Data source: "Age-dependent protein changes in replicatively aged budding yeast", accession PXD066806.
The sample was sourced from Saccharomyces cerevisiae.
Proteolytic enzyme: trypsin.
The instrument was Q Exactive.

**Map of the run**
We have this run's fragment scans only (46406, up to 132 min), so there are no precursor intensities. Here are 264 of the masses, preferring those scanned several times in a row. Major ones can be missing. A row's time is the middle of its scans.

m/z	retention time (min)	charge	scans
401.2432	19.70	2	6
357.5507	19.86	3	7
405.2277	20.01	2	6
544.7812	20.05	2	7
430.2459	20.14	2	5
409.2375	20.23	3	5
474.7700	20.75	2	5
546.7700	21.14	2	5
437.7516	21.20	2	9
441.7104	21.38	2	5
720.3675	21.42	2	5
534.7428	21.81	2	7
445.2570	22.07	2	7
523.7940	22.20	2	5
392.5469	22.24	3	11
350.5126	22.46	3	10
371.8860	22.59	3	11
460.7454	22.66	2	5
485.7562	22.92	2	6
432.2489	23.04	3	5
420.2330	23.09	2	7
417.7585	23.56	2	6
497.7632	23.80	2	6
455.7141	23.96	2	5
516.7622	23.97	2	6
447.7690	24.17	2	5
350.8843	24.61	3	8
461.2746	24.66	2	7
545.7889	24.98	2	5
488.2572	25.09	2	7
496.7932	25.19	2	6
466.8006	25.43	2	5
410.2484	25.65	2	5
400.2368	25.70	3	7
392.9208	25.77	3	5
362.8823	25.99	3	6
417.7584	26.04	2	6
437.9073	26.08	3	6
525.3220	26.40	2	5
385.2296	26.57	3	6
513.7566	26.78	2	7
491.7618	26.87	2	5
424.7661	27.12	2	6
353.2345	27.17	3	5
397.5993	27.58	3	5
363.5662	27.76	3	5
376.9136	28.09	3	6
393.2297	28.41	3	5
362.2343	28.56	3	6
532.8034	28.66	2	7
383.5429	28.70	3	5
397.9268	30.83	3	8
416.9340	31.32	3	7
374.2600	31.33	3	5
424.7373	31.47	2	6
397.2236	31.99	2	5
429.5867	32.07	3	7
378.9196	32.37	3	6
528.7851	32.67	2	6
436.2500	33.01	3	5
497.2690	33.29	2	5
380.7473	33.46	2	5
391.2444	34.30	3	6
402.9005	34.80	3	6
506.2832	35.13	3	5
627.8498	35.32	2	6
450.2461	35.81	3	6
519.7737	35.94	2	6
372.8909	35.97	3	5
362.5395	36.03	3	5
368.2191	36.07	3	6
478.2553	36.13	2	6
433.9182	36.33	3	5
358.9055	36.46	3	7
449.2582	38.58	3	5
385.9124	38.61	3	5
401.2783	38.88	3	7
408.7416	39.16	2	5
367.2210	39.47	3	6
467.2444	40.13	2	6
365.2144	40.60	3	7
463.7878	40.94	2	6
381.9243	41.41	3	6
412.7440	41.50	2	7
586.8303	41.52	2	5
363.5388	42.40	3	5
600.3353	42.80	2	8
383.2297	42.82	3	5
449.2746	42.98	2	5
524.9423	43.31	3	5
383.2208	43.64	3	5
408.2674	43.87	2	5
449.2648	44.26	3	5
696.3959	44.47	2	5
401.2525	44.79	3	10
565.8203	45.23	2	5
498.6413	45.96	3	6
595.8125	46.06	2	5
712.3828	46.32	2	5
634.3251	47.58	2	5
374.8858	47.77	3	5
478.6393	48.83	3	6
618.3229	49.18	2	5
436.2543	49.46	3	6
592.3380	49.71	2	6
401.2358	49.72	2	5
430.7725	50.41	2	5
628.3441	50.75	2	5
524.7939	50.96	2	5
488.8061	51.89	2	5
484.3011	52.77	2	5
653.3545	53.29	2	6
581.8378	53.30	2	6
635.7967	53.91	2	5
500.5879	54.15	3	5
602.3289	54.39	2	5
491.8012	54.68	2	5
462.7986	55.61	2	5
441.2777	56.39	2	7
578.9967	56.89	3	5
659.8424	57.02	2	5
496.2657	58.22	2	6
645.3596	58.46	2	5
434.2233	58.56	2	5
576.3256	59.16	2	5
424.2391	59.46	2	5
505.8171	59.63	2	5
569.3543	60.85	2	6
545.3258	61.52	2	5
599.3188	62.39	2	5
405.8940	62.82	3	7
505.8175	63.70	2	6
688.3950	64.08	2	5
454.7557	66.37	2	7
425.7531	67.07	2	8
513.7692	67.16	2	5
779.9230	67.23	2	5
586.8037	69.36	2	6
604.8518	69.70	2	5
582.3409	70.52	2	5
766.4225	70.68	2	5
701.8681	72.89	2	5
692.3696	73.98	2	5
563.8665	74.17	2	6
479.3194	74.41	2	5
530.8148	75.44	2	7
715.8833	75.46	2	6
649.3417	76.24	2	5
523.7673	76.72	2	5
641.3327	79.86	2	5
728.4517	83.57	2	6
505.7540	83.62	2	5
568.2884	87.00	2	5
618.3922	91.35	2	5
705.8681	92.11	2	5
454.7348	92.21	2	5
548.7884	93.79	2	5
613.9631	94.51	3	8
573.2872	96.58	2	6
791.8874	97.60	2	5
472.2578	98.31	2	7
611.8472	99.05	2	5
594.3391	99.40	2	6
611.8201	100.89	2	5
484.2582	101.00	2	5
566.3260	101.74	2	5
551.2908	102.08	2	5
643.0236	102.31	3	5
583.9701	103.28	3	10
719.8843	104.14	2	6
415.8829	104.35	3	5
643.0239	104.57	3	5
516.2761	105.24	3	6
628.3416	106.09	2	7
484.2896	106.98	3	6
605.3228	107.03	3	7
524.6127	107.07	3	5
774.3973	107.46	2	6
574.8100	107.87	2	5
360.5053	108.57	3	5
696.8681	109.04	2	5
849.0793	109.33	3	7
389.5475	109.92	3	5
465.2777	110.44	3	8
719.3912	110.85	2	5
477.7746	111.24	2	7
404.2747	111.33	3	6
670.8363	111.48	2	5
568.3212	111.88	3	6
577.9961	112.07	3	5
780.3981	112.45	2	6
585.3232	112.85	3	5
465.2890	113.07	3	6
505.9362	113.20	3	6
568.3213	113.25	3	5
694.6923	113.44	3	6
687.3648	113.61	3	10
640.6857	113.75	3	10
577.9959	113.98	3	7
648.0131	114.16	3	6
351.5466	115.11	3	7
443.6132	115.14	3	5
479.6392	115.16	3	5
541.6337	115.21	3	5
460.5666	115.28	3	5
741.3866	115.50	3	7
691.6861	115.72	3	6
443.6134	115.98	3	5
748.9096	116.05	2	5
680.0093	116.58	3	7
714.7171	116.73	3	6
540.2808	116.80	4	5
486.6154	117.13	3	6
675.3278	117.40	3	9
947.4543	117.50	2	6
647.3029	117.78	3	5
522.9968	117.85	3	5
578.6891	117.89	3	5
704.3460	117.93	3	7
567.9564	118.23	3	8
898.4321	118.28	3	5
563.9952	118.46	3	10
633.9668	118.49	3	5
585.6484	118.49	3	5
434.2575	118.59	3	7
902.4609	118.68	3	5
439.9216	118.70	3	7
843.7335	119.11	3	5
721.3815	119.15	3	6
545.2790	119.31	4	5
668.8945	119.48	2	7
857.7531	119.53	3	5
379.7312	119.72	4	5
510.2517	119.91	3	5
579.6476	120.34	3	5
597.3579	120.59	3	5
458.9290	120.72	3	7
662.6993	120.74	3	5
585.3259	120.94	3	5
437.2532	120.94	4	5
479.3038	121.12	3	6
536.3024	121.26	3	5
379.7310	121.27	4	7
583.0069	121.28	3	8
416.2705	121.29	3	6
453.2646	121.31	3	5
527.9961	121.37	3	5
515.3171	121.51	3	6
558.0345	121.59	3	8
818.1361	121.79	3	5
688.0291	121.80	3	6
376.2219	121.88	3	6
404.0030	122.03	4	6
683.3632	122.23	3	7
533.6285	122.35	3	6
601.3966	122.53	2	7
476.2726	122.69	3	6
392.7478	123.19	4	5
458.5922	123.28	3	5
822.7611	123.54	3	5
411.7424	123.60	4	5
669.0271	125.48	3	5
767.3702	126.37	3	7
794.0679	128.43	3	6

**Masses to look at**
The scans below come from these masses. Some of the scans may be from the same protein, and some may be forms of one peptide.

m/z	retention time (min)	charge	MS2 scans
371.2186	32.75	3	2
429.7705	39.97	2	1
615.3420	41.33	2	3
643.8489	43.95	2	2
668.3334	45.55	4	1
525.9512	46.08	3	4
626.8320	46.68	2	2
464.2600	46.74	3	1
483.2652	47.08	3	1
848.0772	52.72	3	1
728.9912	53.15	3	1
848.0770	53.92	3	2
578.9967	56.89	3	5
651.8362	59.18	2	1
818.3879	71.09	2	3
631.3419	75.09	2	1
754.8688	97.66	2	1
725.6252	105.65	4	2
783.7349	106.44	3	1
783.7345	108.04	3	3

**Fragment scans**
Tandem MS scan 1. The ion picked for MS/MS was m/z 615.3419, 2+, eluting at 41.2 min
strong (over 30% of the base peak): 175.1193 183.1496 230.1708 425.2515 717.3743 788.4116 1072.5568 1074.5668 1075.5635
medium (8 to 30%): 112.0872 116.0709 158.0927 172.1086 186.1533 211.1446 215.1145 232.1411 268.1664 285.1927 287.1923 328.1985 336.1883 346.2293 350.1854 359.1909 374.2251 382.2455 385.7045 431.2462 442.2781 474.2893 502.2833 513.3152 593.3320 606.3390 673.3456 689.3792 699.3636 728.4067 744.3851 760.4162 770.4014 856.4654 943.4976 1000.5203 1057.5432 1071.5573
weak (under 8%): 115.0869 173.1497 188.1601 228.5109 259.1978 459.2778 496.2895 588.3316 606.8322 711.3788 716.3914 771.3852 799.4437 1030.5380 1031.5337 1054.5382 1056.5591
Possible peptides:
1. [+229.1629]-GSGANTAPLGR (prob. 0.99)
Fragment assignments: 112.0872 [imm. R-NH3], 158.0927 [y1-NH3], 175.1193 [y1], 183.1496 [int. PL-CO], 211.1446 [int. PL], 215.1145 [y2-NH3], 230.1708 [cleaved tag], 232.1411 [y2], 259.1978 [a1], 268.1664 [int. PLG], 287.1923 [b1], 328.1985 [y3-NH3], 346.2293 [a2], 374.2251 [b2], 425.2515 [y4-NH3], 431.2462 [b3], 442.2781 [y4], 474.2893 [a4], 496.2895 [y5-NH3], 502.2833 [b4], 513.3152 [y5], 606.3390 [prec-H2O 2+], 606.8322 [prec-NH3 2+], 689.3792 [a6], 699.3636 [b6-H2O], 711.3788 [y7-NH3], 717.3743 [b6], 728.4067 [y7], 760.4162 [a7], 770.4014 [b7-H2O], 771.3852 [b7-NH3], 788.4116 [b7], 799.4437 [y8], 856.4654 [y9], 943.4976 [y10]

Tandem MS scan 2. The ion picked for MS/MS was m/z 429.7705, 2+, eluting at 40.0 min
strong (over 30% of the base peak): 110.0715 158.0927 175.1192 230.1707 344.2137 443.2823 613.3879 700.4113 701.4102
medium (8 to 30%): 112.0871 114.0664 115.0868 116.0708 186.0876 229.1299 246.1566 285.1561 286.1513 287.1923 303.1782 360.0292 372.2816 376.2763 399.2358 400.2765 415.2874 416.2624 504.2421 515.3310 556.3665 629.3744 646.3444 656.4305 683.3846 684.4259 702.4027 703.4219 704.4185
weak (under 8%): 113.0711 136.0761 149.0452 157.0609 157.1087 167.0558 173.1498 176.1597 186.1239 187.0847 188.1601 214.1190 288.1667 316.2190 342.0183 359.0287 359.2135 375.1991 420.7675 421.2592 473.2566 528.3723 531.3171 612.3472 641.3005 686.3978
Possible peptides:
1. [+229.1629]-GGVIGAR (prob. 0.99)
Fragment assignments: 112.0871 [imm. R-NH3], 157.1087 [y1-H2O], 158.0927 [y1-NH3], 175.1192 [y1], 229.1299 [y2-NH3], 230.1707 [cleaved tag], 246.1566 [y2], 286.1513 [y3-NH3], 287.1923 [b1], 303.1782 [y3], 316.2190 [a2], 344.2137 [b2], 399.2358 [y4-NH3], 415.2874 [a3], 416.2624 [y4], 420.7675 [prec-H2O 2+], 421.2592 [prec-NH3 2+], 443.2823 [b3], 515.3310 [y5], 528.3723 [a4], 556.3665 [b4], 613.3879 [b5], 656.4305 [a6], 684.4259 [b6]

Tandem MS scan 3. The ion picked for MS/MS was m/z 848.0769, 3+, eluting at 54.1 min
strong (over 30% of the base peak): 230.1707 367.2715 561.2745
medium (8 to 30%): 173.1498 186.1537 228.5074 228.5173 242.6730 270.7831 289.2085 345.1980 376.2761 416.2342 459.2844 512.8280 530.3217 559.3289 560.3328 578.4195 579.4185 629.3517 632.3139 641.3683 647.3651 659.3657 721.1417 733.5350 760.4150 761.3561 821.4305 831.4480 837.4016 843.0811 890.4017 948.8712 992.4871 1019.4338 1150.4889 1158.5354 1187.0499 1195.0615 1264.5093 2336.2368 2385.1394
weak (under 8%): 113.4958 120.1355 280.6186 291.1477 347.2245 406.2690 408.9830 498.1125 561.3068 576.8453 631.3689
Possible peptides:
1. [+229.1629]-SEDAEEEEDEESSNK[+229.1629]K[+229.1629] (prob. 0.90)
Fragment assignments: 230.1707 [cleaved tag], 289.2085 [a1], 367.2715 [y2 2+], 376.2761 [y1], 561.2745 [b3], 631.3689 [y7-H2O 2+], 632.3139 [b4], 733.5350 [y2], 761.3561 [b5], 890.4017 [b6], 1019.4338 [b7]

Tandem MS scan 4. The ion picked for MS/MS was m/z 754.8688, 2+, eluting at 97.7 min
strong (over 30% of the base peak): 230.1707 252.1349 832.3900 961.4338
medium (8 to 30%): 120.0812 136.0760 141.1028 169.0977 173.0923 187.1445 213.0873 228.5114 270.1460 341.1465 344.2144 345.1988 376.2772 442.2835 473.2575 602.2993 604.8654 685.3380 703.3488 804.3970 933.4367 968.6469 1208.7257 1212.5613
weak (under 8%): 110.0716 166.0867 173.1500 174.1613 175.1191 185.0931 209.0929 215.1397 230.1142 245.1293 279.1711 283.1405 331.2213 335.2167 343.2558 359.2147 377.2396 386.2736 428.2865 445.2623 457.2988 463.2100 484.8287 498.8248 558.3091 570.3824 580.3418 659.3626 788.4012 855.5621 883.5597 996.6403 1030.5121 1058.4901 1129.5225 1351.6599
Possible peptides:
1. [+229.1629]-NEETEEPATIF (prob. 0.99)
Fragment assignments: 120.0812 [imm. F], 166.0867 [y1], 230.1707 [cleaved tag], 252.1349 [int. PAT-H2O], 270.1460 [int. PAT], 279.1711 [y2], 344.2144 [b1], 445.2623 [a2], 473.2575 [b2], 602.2993 [b3], 685.3380 [b4-H2O], 703.3488 [b4], 804.3970 [a5], 832.3900 [b5], 933.4367 [a6], 961.4338 [b6], 1058.4901 [b7], 1129.5225 [b8], 1212.5613 [b9-H2O]

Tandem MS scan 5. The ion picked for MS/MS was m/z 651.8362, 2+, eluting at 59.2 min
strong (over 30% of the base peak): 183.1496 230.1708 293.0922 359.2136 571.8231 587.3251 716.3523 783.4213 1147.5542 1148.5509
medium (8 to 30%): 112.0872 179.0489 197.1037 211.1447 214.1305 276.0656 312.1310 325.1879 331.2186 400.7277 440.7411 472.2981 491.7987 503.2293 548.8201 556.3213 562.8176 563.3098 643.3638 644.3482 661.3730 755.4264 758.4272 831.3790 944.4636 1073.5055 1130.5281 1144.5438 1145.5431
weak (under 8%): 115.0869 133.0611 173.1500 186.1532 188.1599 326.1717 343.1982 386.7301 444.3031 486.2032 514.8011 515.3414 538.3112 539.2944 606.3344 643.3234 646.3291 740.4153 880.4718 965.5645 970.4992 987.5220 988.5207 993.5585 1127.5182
Possible peptides:
1. [+229.1629]-EIDGRPINC[+57.0215] (prob. 0.99)
Fragment assignments: 112.0872 [imm. R-NH3], 179.0489 [y1], 183.1496 [int. PI-CO], 211.1447 [int. PI], 214.1305 [int. GR], 230.1708 [cleaved tag], 276.0656 [y2-NH3], 293.0922 [y2], 325.1879 [int. PIN], 331.2186 [a1], 359.2136 [b1], 400.7277 [b5 2+], 440.7411 [b6-NH3 2+], 444.3031 [a2], 472.2981 [b2], 486.2032 [y4-NH3], 503.2293 [y4], 562.8176 [b8 2+], 587.3251 [b3], 643.3234 [prec-NH3 2+], 644.3482 [b4], 716.3523 [y6], 783.4213 [b5-NH3], 831.3790 [y7], 880.4718 [b6-NH3], 944.4636 [y8], 993.5585 [b7-NH3]

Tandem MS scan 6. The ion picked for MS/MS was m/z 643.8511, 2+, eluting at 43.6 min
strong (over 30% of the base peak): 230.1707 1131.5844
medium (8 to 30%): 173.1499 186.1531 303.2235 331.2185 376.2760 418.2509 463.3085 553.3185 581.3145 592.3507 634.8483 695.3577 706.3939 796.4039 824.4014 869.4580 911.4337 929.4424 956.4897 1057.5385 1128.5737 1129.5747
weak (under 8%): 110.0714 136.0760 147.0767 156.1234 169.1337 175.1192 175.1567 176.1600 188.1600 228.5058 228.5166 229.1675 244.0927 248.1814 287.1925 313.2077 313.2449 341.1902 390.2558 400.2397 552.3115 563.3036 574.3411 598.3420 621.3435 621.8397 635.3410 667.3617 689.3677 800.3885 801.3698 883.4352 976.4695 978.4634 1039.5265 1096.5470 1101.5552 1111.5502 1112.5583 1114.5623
Possible peptides:
1. [+229.1629]-TSYNESK[+229.1629] (prob. 0.99)
Fragment assignments: 136.0760 [imm. Y], 230.1707 [cleaved tag], 244.0927 [int. NE], 303.2235 [a1], 331.2185 [b1], 376.2760 [y1], 390.2558 [a2], 400.2397 [b2-H2O], 418.2509 [b2], 463.3085 [y2], 553.3185 [a3], 563.3036 [b3-H2O], 574.3411 [y3-H2O], 581.3145 [b3], 592.3507 [y3], 634.8483 [prec-H2O 2+], 635.3410 [prec-NH3 2+], 667.3617 [a4], 689.3677 [y4-NH3], 695.3577 [b4], 706.3939 [y4], 796.4039 [a5], 824.4014 [b5], 869.4580 [y5], 883.4352 [a6], 911.4337 [b6], 956.4897 [y6]

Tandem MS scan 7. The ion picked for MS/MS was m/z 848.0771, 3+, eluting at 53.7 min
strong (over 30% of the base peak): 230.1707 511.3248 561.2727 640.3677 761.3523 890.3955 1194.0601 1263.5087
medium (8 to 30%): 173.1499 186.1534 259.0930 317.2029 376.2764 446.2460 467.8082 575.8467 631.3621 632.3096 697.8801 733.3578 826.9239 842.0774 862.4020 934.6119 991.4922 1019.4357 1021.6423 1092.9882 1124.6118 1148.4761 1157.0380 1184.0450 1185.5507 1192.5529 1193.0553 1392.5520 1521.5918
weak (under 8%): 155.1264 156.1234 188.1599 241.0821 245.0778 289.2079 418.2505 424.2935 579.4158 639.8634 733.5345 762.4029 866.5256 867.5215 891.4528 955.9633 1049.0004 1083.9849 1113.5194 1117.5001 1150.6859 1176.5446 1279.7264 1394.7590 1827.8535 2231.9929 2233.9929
Same precursor as scan 3 and at about the same time. Recurring here: that scan's b3, b4, b5, b6, b7, y1 and y2.
Possible peptides:
1. [+229.1629]-SEDAEEEEDEESSNK[+229.1629]K[+229.1629] (prob. 0.99)
Fragment assignments: 230.1707 [cleaved tag], 241.0821 [int. EE-H2O], 245.0778 [int. ED], 259.0930 [int. EE], 289.2079 [a1], 317.2029 [b1], 376.2764 [y1], 418.2505 [a2], 424.2935 [y3 2+], 446.2460 [b2], 467.8082 [y4 2+], 511.3248 [y5 2+], 561.2727 [b3], 575.8467 [y6 2+], 631.3621 [y7-H2O 2+], 632.3096 [b4], 640.3677 [y7 2+], 697.8801 [y8 2+], 733.3578 [a5], 733.5345 [y2], 761.3523 [b5], 762.4029 [y9 2+], 826.9239 [y10 2+], 842.0774 [prec-H2O 3+], 862.4020 [a6], 890.3955 [b6], 891.4528 [y11 2+], 934.6119 [y4], 955.9633 [y12 2+], 991.4922 [y13 2+], 1019.4357 [b7], 1021.6423 [y5], 1049.0004 [y14 2+], 1083.9849 [b15 2+], 1113.5194 [y15 2+], 1148.4761 [b8], 1150.6859 [y6], 1263.5087 [b9], 1279.7264 [y7], 1392.5520 [b10], 1394.7590 [y8], 1521.5918 [b11]

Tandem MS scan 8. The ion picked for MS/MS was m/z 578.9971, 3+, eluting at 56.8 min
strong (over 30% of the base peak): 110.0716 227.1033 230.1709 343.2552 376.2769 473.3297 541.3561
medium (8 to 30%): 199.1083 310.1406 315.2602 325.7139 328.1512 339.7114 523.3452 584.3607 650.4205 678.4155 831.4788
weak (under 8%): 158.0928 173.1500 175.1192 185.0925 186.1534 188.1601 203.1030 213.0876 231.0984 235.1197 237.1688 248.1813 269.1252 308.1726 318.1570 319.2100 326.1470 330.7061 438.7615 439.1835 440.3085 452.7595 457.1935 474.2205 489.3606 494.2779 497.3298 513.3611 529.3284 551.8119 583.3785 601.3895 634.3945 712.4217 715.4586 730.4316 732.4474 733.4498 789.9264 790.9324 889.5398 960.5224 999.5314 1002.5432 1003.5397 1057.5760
Possible peptides:
1. [+229.1629]-IPTHPETEQPK[+229.1629] (prob. 0.99)
Fragment assignments: 110.0716 [imm. H], 199.1083 [int. PT], 203.1030 [int. ET-CO], 213.0876 [int. ET-H2O], 227.1033 [int. PE], 230.1709 [cleaved tag], 231.0984 [int. ET], 235.1197 [int. HP], 237.1688 [y2 2+], 310.1406 [int. PET-H2O], 315.2602 [a1], 328.1512 [int. PET], 330.7061 [b4-H2O 2+], 339.7114 [b4 2+], 343.2552 [b1], 376.2769 [y1], 440.3085 [b2], 452.7595 [b6 2+], 457.1935 [int. PETE], 473.3297 [y2], 494.2779 [b7-H2O 2+], 513.3611 [a3], 523.3452 [b3-H2O], 541.3561 [b3], 583.3785 [y3-H2O], 584.3607 [y3-NH3], 601.3895 [y3], 650.4205 [a4], 678.4155 [b4], 712.4217 [y4-H2O], 730.4316 [y4], 831.4788 [y5], 960.5224 [y6], 1057.5760 [y7]

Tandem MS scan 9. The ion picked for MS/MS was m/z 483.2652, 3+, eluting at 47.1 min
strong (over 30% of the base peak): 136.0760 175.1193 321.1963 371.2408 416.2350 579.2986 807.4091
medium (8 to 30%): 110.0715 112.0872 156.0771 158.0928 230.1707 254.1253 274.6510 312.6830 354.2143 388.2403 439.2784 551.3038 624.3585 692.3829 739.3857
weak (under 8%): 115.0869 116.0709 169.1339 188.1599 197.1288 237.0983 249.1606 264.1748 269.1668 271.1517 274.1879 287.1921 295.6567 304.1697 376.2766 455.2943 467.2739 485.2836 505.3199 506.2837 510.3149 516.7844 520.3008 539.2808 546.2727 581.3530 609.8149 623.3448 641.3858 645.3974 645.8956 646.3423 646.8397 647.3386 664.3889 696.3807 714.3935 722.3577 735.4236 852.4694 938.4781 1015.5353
Possible peptides:
1. [+229.1629]-GEYIDNRPVR (prob. 0.99)
Fragment assignments: 112.0872 [imm. R-NH3], 136.0760 [imm. Y], 158.0928 [y1-NH3], 169.1339 [int. PV-CO], 175.1193 [y1], 197.1288 [int. PV], 230.1707 [cleaved tag], 264.1748 [y4 2+], 271.1517 [int. NR], 274.1879 [y2], 287.1921 [b1], 312.6830 [y5-NH3 2+], 321.1963 [y5 2+], 354.2143 [y3-NH3], 371.2408 [y3], 388.2403 [a2], 416.2350 [b2], 467.2739 [int. NRPV], 510.3149 [y4-NH3], 516.7844 [y8 2+], 539.2808 [b7 2+], 551.3038 [a3], 579.2986 [b3], 624.3585 [y5-NH3], 641.3858 [y5], 664.3889 [a4], 692.3829 [b4], 739.3857 [y6-NH3], 807.4091 [b5], 852.4694 [y7-NH3], 1015.5353 [y8-NH3]

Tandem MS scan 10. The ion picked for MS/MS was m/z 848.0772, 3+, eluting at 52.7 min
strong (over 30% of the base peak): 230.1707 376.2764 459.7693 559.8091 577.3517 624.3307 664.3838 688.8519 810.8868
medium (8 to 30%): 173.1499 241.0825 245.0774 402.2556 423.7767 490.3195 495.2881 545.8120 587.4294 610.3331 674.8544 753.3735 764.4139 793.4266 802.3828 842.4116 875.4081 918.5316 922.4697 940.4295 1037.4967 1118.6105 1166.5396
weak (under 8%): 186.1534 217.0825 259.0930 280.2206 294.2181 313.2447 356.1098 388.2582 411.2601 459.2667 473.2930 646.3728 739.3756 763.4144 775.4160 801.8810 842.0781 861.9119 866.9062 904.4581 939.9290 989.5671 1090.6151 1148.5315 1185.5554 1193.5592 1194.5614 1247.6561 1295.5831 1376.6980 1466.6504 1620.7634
Possible peptides:
1. [+229.1629]-K[+229.1629]SEDAEEEEDEESSNK[+229.1629] (prob. 0.99)
Fragment assignments: 217.0825 [int. SE], 230.1707 [cleaved tag], 241.0825 [int. EE-H2O], 245.0774 [int. ED], 259.0930 [int. EE], 294.2181 [b1 2+], 376.2764 [y1], 402.2556 [b3 2+], 459.7693 [b4 2+], 473.2930 [y2-NH3], 490.3195 [y2], 495.2881 [b5 2+], 559.8091 [b6 2+], 577.3517 [y3], 587.4294 [b1], 624.3307 [b7 2+], 646.3728 [y4-H2O], 664.3838 [y4], 688.8519 [b8 2+], 753.3735 [b9 2+], 775.4160 [y5-H2O], 793.4266 [y5], 801.8810 [b10-H2O 2+], 802.3828 [b10-H2O 2+ isotope], 810.8868 [b10 2+], 842.0781 [prec-H2O 3+], 842.4116 [prec-NH3 3+], 875.4081 [b11 2+], 904.4581 [y6-H2O], 918.5316 [b4], 922.4697 [y6], 939.9290 [b12 2+], 940.4295 [b12 2+ isotope], 989.5671 [b5], 1037.4967 [y7], 1090.6151 [a6], 1118.6105 [b6], 1148.5315 [y8-H2O], 1166.5396 [y8], 1247.6561 [b7], 1295.5831 [y9], 1376.6980 [b8], 1620.7634 [b10]

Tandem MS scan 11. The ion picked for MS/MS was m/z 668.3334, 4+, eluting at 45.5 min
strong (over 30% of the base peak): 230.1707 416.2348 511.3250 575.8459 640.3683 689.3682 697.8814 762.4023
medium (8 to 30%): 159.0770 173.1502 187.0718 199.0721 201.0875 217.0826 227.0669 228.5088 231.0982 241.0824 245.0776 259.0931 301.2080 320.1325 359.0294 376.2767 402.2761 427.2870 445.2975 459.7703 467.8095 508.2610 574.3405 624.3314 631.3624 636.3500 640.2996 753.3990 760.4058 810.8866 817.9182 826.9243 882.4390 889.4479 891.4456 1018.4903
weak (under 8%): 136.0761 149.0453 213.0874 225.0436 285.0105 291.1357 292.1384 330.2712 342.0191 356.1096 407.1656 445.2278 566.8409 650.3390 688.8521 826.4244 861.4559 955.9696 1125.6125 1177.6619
Relative to scan 7, this peptide measures about 128.10 Da heavier. The peaks in common include scan 7's y5 2+, y6 2+, y7 2+, y8 2+, y9 2+, y10 2+, y11 2+ and y12 2+. Shifted by that mass: that scan's b1 to 445.2975 (b2 here), b2 to 574.3405 (b3 here), b3 to 689.3682 (b4 here), b4 to 760.4058 (b5 here), b5 to 889.4479 (b6 here).
Possible peptides:
1. K[+229.1629]SEDAEEEEDEESSNK[+229.1629]K[+229.1629] (prob. 0.99)
Fragment assignments: 159.0770 [int. DA-CO], 187.0718 [int. DA], 199.0721 [int. SE-H2O], 201.0875 [int. AE], 217.0826 [int. SE], 227.0669 [int. ED-H2O], 230.1707 [cleaved tag], 231.0982 [int. EE-CO], 241.0824 [int. EE-H2O], 245.0776 [int. ED], 259.0931 [int. EE], 330.2712 [a1], 376.2767 [y1], 427.2870 [b2-H2O], 445.2278 [b6 2+], 445.2975 [b2], 467.8095 [y4 2+], 511.3250 [y5 2+], 566.8409 [y6-H2O 2+], 574.3405 [b3], 575.8459 [y6 2+], 631.3624 [y7-H2O 2+], 640.3683 [y7 2+], 689.3682 [b4], 697.8814 [y8 2+], 753.3990 [y9-H2O 2+], 760.4058 [b5], 762.4023 [y9 2+], 817.9182 [y10-H2O 2+], 826.9243 [y10 2+], 861.4559 [a6], 882.4390 [y11-H2O 2+], 889.4479 [b6], 891.4456 [y11 2+], 955.9696 [y12 2+], 1018.4903 [b7]

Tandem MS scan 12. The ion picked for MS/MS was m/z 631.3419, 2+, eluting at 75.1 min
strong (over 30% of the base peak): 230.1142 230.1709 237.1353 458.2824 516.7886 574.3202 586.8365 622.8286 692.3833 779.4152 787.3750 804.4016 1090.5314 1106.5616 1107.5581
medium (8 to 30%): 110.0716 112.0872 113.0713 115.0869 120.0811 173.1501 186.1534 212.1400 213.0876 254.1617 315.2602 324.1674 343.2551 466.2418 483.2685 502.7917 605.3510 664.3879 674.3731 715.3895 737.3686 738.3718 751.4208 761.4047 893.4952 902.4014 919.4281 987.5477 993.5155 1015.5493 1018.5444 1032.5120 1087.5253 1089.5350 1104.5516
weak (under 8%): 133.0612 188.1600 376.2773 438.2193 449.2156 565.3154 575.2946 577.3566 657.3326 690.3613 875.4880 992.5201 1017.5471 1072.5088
Possible peptides:
1. [+229.1629]-LDFSSPRPN (prob. 0.99)
Fragment assignments: 112.0872 [imm. R-NH3], 120.0811 [imm. F], 133.0612 [y1], 213.0876 [y2-NH3], 230.1142 [y2], 230.1709 [cleaved tag], 254.1617 [int. PR], 315.2602 [a1], 343.2551 [b1], 458.2824 [b2], 466.2418 [y4-NH3], 483.2685 [y4], 516.7886 [b7 2+], 565.3154 [b8 2+], 577.3566 [a3], 605.3510 [b3], 622.8286 [prec-NH3 2+], 657.3326 [y6], 664.3879 [a4], 674.3731 [b4-H2O], 692.3833 [b4], 751.4208 [a5], 761.4047 [b5-H2O], 779.4152 [b5], 787.3750 [y7-NH3], 804.4016 [y7], 902.4014 [y8-NH3], 919.4281 [y8], 1015.5493 [b7-NH3]

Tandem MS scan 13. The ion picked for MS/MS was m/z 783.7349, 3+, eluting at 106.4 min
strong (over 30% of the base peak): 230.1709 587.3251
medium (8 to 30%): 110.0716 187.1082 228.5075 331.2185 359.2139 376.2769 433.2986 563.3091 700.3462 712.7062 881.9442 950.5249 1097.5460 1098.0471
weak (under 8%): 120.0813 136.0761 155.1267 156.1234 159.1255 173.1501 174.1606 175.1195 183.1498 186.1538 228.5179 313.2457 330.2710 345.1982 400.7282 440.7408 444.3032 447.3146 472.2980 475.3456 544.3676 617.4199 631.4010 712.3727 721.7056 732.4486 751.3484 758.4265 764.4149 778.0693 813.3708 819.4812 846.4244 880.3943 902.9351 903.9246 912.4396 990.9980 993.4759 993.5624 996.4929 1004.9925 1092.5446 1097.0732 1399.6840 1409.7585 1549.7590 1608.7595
Against scan 5, the neutral mass is about 1046.53 Da heavier. Shared peaks include scan 5's b1, b2, b3 and b5 2+. Moved by the same mass: that scan's y4 to 1549.7590 (y12 here).
Possible peptides:
1. [+229.1629]-EIDGRPINC[+57.0215]DMSTSK[+229.1629]PA (prob. 0.99)
Fragment assignments: 187.1082 [y2], 230.1709 [cleaved tag], 331.2185 [a1], 359.2139 [b1], 400.7282 [b5 2+], 440.7408 [b6-NH3 2+], 444.3032 [a2], 472.2980 [b2], 544.3676 [y3], 587.3251 [b3], 631.4010 [y4], 700.3462 [b10 2+], 732.4486 [y5], 778.0693 [prec-NH3 3+], 819.4812 [y6], 881.9442 [y14 2+], 950.5249 [y7], 993.5624 [b7-NH3], 1399.6840 [b10], 1549.7590 [y12]

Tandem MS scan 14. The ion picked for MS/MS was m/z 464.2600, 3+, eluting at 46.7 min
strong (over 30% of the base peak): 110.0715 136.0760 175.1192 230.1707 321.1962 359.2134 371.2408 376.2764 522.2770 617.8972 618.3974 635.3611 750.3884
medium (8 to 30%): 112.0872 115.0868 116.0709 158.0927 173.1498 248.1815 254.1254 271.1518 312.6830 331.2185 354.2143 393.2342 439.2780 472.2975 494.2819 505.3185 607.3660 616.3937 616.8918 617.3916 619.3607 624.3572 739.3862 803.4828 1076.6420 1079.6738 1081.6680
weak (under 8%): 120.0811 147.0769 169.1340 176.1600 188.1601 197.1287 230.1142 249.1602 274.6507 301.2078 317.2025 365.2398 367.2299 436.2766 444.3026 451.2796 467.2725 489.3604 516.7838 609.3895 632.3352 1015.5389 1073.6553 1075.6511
Against scan 9, the neutral mass is about 57.02 Da lighter. Recurring here: scan 9's y1, y3, y5 2+ and y8 2+. Moved by the same mass: scan 9's b2 to 359.2134 (b1 here), b3 to 522.2770 (b2 here), b4 to 635.3611 (b3 here), b5 to 750.3884 (b4 here).
Possible peptides:
1. [+229.1629]-EYIDNRPVR (prob. 0.99)
Fragment assignments: 112.0872 [imm. R-NH3], 136.0760 [imm. Y], 158.0927 [y1-NH3], 169.1340 [int. PV-CO], 175.1192 [y1], 197.1287 [int. PV], 230.1707 [cleaved tag], 271.1518 [int. NR], 312.6830 [y5-NH3 2+], 321.1962 [y5 2+], 331.2185 [a1], 354.2143 [y3-NH3], 359.2134 [b1], 371.2408 [y3], 467.2725 [int. NRPV], 494.2819 [a2], 516.7838 [y8 2+], 522.2770 [b2], 607.3660 [a3], 624.3572 [y5-NH3], 635.3611 [b3], 739.3862 [y6-NH3], 750.3884 [b4], 1015.5389 [y8-NH3]

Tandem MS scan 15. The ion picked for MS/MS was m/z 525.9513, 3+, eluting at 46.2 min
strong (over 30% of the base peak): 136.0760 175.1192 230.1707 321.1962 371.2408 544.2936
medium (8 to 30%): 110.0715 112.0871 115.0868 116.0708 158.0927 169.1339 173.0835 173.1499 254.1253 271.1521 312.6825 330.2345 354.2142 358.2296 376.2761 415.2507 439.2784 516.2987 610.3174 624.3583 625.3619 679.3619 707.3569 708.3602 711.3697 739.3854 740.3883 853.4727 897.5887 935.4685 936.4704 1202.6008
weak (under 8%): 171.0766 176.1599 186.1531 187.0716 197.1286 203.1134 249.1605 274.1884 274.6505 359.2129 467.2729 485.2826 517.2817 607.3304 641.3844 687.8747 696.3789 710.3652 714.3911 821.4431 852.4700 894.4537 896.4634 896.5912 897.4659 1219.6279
Against scan 9, this peptide measures about 128.06 Da heavier. Shared peaks include that scan's y1, y2, y3, y5 and y5 2+. Shifted by that mass: that scan's b1 to 415.2507 (b2 here), b2 to 544.2936 (b3 here), b3 to 707.3569 (b4 here), b5 to 935.4685 (b6 here).
Possible peptides:
1. [+229.1629]-QGEYIDNRPVR (prob. 0.99)
Fragment assignments: 112.0871 [imm. R-NH3], 136.0760 [imm. Y], 158.0927 [y1-NH3], 169.1339 [int. PV-CO], 175.1192 [y1], 187.0716 [int. GE], 197.1286 [int. PV], 230.1707 [cleaved tag], 271.1521 [int. NR], 274.1884 [y2], 312.6825 [y5-NH3 2+], 321.1962 [y5 2+], 330.2345 [a1], 354.2142 [y3-NH3], 358.2296 [b1], 371.2408 [y3], 415.2507 [b2], 467.2729 [int. NRPV], 516.2987 [a3], 544.2936 [b3], 624.3583 [y5-NH3], 641.3844 [y5], 679.3619 [a4], 707.3569 [b4], 739.3854 [y6-NH3], 852.4700 [y7-NH3], 935.4685 [b6]

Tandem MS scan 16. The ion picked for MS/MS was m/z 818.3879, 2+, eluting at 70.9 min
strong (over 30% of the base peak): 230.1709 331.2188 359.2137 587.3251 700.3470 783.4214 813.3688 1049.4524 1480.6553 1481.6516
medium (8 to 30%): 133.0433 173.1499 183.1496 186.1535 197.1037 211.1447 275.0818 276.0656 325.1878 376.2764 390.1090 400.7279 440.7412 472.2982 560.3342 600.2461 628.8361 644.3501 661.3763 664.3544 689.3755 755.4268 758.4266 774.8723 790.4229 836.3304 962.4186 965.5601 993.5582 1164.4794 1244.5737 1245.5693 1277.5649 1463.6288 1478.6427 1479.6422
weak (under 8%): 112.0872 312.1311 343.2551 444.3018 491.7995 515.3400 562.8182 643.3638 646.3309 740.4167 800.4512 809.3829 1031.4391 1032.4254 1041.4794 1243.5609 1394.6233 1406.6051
Compared with scan 5, this peptide measures about 333.10 Da heavier. The peaks in common include scan 5's b1, b2, b3, b4 and b8 2+. Moved by the same mass: that scan's y4 to 836.3304 (y7 here), y6 to 1049.4524 (y9 here), y7 to 1164.4794 (y10 here), y8 to 1277.5649 (y11 here).
Possible peptides:
1. [+229.1629]-EIDGRPINC[+57.0215]DMS (prob. 0.99)
Fragment assignments: 112.0872 [imm. R-NH3], 133.0433 [imm. C(cam)], 183.1496 [int. PI-CO], 211.1447 [int. PI], 230.1709 [cleaved tag], 275.0818 [int. NC[+57.0215]], 276.0656 [int. C[+57.0215]D], 325.1878 [int. PIN], 331.2188 [a1], 359.2137 [b1], 390.1090 [int. NC[+57.0215]D], 440.7412 [b6-NH3 2+], 444.3018 [a2], 472.2982 [b2], 562.8182 [b8 2+], 587.3251 [b3], 600.2461 [int. PINC[+57.0215]D], 644.3501 [b4], 700.3470 [b10 2+], 783.4214 [b5-NH3], 800.4512 [b5], 809.3829 [prec-H2O 2+], 836.3304 [y7], 993.5582 [b7-NH3], 1031.4391 [y9-H2O], 1032.4254 [y9-NH3], 1049.4524 [y9], 1164.4794 [y10], 1277.5649 [y11]

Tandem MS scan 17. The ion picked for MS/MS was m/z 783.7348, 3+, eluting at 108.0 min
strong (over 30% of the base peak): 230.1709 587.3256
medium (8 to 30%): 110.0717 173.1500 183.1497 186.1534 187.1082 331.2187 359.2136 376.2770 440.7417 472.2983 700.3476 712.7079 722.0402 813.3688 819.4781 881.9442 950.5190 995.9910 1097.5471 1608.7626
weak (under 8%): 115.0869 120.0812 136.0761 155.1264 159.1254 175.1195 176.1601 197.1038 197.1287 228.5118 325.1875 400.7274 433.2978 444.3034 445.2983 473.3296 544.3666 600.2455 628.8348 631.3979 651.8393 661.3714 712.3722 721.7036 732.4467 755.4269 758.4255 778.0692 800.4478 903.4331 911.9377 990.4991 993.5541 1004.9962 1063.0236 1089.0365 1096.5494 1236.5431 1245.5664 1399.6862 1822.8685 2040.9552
Same precursor as scan 13, but 2 min later. Recurring here: scan 13's b10 2+, y2, y3, y4, y5, y6, y7 and y14 2+.
Possible peptides:
1. [+229.1629]-EIDGRPINC[+57.0215]DMSTSK[+229.1629]PA (prob. 0.99)
Fragment assignments: 187.1082 [y2], 230.1709 [cleaved tag], 325.1875 [int. PIN], 331.2187 [a1], 359.2136 [b1], 400.7274 [b5 2+], 440.7417 [b6-NH3 2+], 444.3034 [a2], 445.2983 [int. SK[+229.1629]], 472.2983 [b2], 544.3666 [y3], 587.3256 [b3], 600.2455 [int. PINC[+57.0215]D], 631.3979 [y4], 700.3476 [b10 2+], 732.4467 [y5], 778.0692 [prec-NH3 3+], 800.4478 [b5], 819.4781 [y6], 881.9442 [y14 2+], 950.5190 [y7], 993.5541 [b7-NH3], 995.9910 [y16 2+], 1399.6862 [b10]

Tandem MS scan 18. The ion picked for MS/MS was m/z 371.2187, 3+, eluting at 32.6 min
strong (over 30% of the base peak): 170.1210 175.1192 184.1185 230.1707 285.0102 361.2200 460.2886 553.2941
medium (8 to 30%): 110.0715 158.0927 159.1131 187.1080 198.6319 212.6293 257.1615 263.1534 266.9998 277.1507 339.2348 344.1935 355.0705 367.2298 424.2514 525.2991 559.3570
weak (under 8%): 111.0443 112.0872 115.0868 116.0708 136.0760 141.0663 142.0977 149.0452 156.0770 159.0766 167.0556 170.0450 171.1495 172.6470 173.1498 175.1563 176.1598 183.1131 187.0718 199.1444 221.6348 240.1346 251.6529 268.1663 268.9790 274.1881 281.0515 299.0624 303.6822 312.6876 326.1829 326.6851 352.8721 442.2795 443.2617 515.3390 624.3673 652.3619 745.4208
Possible peptides:
1. [+229.1629]-HGEVVSVR (prob. 0.99)
Fragment assignments: 110.0715 [imm. H], 112.0872 [imm. R-NH3], 158.0927 [y1-NH3], 159.0766 [int. GE-CO], 159.1131 [int. VS-CO], 171.1495 [int. VV-CO], 175.1192 [y1], 184.1185 [b1 2+], 187.0718 [int. GE], 187.1080 [int. VS], 199.1444 [int. VV], 212.6293 [b2 2+], 230.1707 [cleaved tag], 257.1615 [y2-NH3], 274.1881 [y2], 277.1507 [b3 2+], 326.6851 [b4 2+], 339.2348 [a1], 344.1935 [y3-NH3], 361.2200 [y3], 367.2298 [b1], 424.2514 [b2], 442.2795 [y4-H2O], 443.2617 [y4-NH3], 460.2886 [y4], 525.2991 [a3], 553.2941 [b3], 559.3570 [y5], 624.3673 [a4], 652.3619 [b4], 745.4208 [y7]

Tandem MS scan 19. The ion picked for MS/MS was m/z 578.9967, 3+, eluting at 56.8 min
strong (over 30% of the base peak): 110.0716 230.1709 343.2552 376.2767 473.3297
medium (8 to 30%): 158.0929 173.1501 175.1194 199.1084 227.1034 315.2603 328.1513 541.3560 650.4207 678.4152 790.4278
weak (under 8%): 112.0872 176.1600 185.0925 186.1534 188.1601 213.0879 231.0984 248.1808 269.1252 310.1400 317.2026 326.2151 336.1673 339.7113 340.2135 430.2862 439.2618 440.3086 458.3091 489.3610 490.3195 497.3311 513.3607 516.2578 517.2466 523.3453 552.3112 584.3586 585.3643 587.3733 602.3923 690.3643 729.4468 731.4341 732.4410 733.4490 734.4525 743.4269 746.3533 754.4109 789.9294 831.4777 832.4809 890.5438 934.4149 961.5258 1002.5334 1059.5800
The same precursor as scan 8 and at about the same time. Shared peaks include that scan's b1, b2, b3, b4, b4 2+, y1, y2 and y5.
Possible peptides:
1. [+229.1629]-IPTHPETEQPK[+229.1629] (prob. 0.99)
Fragment assignments: 110.0716 [imm. H], 199.1084 [int. PT], 213.0879 [int. ET-H2O], 227.1034 [int. PE], 230.1709 [cleaved tag], 231.0984 [int. ET], 310.1400 [int. PET-H2O], 315.2603 [a1], 328.1513 [int. PET], 336.1673 [int. PTH], 339.7113 [b4 2+], 343.2552 [b1], 376.2767 [y1], 440.3086 [b2], 473.3297 [y2], 513.3607 [a3], 523.3453 [b3-H2O], 541.3560 [b3], 584.3586 [y3-NH3], 650.4207 [a4], 678.4152 [b4], 831.4777 [y5]

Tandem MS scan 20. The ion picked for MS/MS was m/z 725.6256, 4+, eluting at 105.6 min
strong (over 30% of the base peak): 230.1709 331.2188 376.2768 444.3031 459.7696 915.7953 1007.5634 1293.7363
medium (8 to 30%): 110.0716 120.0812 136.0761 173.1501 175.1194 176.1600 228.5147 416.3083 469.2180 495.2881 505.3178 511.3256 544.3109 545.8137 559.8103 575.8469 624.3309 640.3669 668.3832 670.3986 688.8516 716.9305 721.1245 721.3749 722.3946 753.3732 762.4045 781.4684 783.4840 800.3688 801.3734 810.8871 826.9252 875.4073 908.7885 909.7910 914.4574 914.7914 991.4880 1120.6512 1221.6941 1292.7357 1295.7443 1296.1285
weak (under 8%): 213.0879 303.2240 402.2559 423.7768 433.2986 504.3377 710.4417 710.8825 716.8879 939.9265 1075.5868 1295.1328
Against scan 11, this peptide measures about 229.17 Da heavier. Recurring here: that scan's y1, y5 2+, y6 2+, y7 2+, y9 2+ and y10 2+. Moved by the same mass, divided by the ion's charge: that scan's b6 2+ to 559.8103.
Possible peptides:
1. [+229.1629]-K[+229.1629]SEDAEEEEDEESSNK[+229.1629]K[+229.1629] (prob. 0.99)
Fragment assignments: 230.1709 [cleaved tag], 376.2768 [y1], 402.2559 [b3 2+], 459.7696 [b4 2+], 495.2881 [b5 2+], 511.3256 [y5 2+], 559.8103 [b6 2+], 575.8469 [y6 2+], 624.3309 [b7 2+], 640.3669 [y7 2+], 688.8516 [b8 2+], 721.1245 [prec-H2O 4+], 721.3749 [prec-NH3 4+], 753.3732 [b9 2+], 762.4045 [y9 2+], 810.8871 [b10 2+], 826.9252 [y10 2+], 875.4073 [b11 2+], 939.9265 [b12 2+], 991.4880 [y13 2+]

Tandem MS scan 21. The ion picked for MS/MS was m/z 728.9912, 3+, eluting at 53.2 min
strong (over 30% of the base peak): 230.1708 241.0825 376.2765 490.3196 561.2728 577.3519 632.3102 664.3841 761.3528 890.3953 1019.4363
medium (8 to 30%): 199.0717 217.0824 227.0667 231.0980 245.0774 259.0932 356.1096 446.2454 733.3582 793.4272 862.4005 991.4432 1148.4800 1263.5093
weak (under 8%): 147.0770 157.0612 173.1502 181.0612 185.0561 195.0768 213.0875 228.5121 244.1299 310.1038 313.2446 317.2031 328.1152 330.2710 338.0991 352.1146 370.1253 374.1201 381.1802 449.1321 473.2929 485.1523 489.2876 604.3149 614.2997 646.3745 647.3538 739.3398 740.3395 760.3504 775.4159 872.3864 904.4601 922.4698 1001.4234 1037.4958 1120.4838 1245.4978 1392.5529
Against scan 3, this peptide measures about 357.26 Da lighter. The peaks in common include that scan's b3, b4, b5, b6, b7 and y1.
Possible peptides:
1. [+229.1629]-SEDAEEEEDEESSNK[+229.1629] (prob. 0.99)
Fragment assignments: 199.0717 [int. ES-H2O], 217.0824 [int. ES], 227.0667 [int. ED-H2O], 230.1708 [cleaved tag], 231.0980 [int. EE-CO], 241.0825 [int. EE-H2O], 245.0774 [int. ED], 259.0932 [int. EE], 317.2031 [b1], 356.1096 [int. EED-H2O], 374.1201 [int. EED], 376.2765 [y1], 446.2454 [b2], 473.2929 [y2-NH3], 490.3196 [y2], 561.2728 [b3], 577.3519 [y3], 604.3149 [a4], 614.2997 [b4-H2O], 632.3102 [b4], 646.3745 [y4-H2O], 647.3538 [y4-NH3], 664.3841 [y4], 733.3582 [a5], 761.3528 [b5], 775.4159 [y5-H2O], 793.4272 [y5], 862.4005 [a6], 872.3864 [b6-H2O], 890.3953 [b6], 904.4601 [y6-H2O], 922.4698 [y6], 991.4432 [a7], 1001.4234 [b7-H2O], 1019.4363 [b7], 1037.4958 [y7], 1120.4838 [a8], 1148.4800 [b8], 1245.4978 [b9-H2O], 1263.5093 [b9], 1392.5529 [b10]

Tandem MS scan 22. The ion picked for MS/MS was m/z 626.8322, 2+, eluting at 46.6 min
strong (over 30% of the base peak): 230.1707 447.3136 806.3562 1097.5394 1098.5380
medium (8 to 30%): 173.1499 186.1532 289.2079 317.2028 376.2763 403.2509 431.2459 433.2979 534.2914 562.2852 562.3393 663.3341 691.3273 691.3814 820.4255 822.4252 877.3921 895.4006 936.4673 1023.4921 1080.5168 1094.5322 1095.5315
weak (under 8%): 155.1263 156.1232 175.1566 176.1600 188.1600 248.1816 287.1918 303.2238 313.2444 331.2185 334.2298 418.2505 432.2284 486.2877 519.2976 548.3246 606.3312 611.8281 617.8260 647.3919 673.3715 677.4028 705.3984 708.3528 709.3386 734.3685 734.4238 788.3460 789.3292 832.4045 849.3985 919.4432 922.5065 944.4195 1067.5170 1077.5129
Possible peptides:
1. [+229.1629]-SNMEDAK[+229.1629] (prob. 0.99)
Fragment assignments: 230.1707 [cleaved tag], 289.2079 [a1], 317.2028 [b1], 376.2763 [y1], 403.2509 [a2], 431.2459 [b2], 447.3136 [y2], 534.2914 [a3], 562.2852 [b3], 562.3393 [y3], 617.8260 [prec-H2O 2+], 663.3341 [a4], 673.3715 [y4-H2O], 691.3273 [b4], 691.3814 [y4], 788.3460 [b5-H2O], 789.3292 [b5-NH3], 806.3562 [b5], 822.4252 [y5], 849.3985 [a6], 877.3921 [b6], 919.4432 [y6-NH3], 936.4673 [y6]

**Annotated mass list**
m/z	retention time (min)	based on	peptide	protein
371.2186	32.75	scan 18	[+229.1629]-HGEVVSVR	NSR1
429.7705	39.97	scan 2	[+229.1629]-GGVIGAR	NSR1
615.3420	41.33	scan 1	[+229.1629]-GSGANTAPLGR	NSR1
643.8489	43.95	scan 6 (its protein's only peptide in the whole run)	[+229.1629]-TSYNESK[+229.1629]	UTP18 (rests on one peptide)
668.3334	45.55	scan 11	K[+229.1629]SEDAEEEEDEESSNK[+229.1629]K[+229.1629]	NSR1
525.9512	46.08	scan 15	[+229.1629]-QGEYIDNRPVR	NSR1
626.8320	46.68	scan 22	[+229.1629]-SNMEDAK[+229.1629]	NSR1
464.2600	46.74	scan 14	[+229.1629]-EYIDNRPVR	NSR1
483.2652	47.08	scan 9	[+229.1629]-GEYIDNRPVR	NSR1
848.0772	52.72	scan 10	[+229.1629]-K[+229.1629]SEDAEEEEDEESSNK[+229.1629]	NSR1
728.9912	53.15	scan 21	[+229.1629]-SEDAEEEEDEESSNK[+229.1629]	NSR1
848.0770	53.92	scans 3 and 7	[+229.1629]-SEDAEEEEDEESSNK[+229.1629]K[+229.1629]	NSR1
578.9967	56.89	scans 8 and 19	[+229.1629]-IPTHPETEQPK[+229.1629]	NSR1
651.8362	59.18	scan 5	[+229.1629]-EIDGRPINC[+57.0215]	NSR1
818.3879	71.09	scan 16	[+229.1629]-EIDGRPINC[+57.0215]DMS	NSR1
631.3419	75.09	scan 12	[+229.1629]-LDFSSPRPN	NSR1
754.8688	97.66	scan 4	[+229.1629]-NEETEEPATIF	NSR1
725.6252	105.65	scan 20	[+229.1629]-K[+229.1629]SEDAEEEEDEESSNK[+229.1629]K[+229.1629]	NSR1
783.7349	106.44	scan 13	[+229.1629]-EIDGRPINC[+57.0215]DMSTSK[+229.1629]PA	NSR1
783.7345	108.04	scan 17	[+229.1629]-EIDGRPINC[+57.0215]DMSTSK[+229.1629]PA	NSR1

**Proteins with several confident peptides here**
- Scans 1, 2, 3, 4, 5, 7, 8, 9, 10, 11, 12, 13, 14, 15, 16, 17, 18, 19, 20, 21 and 22: 17 peptides of Nuclear localization sequence-binding protein (NSR1, P27476). These scans cover residues 142-158, 161-171, 192-198, 233-249, 290-308, 316-322, 329-348 and 389-399 of its 414 residues.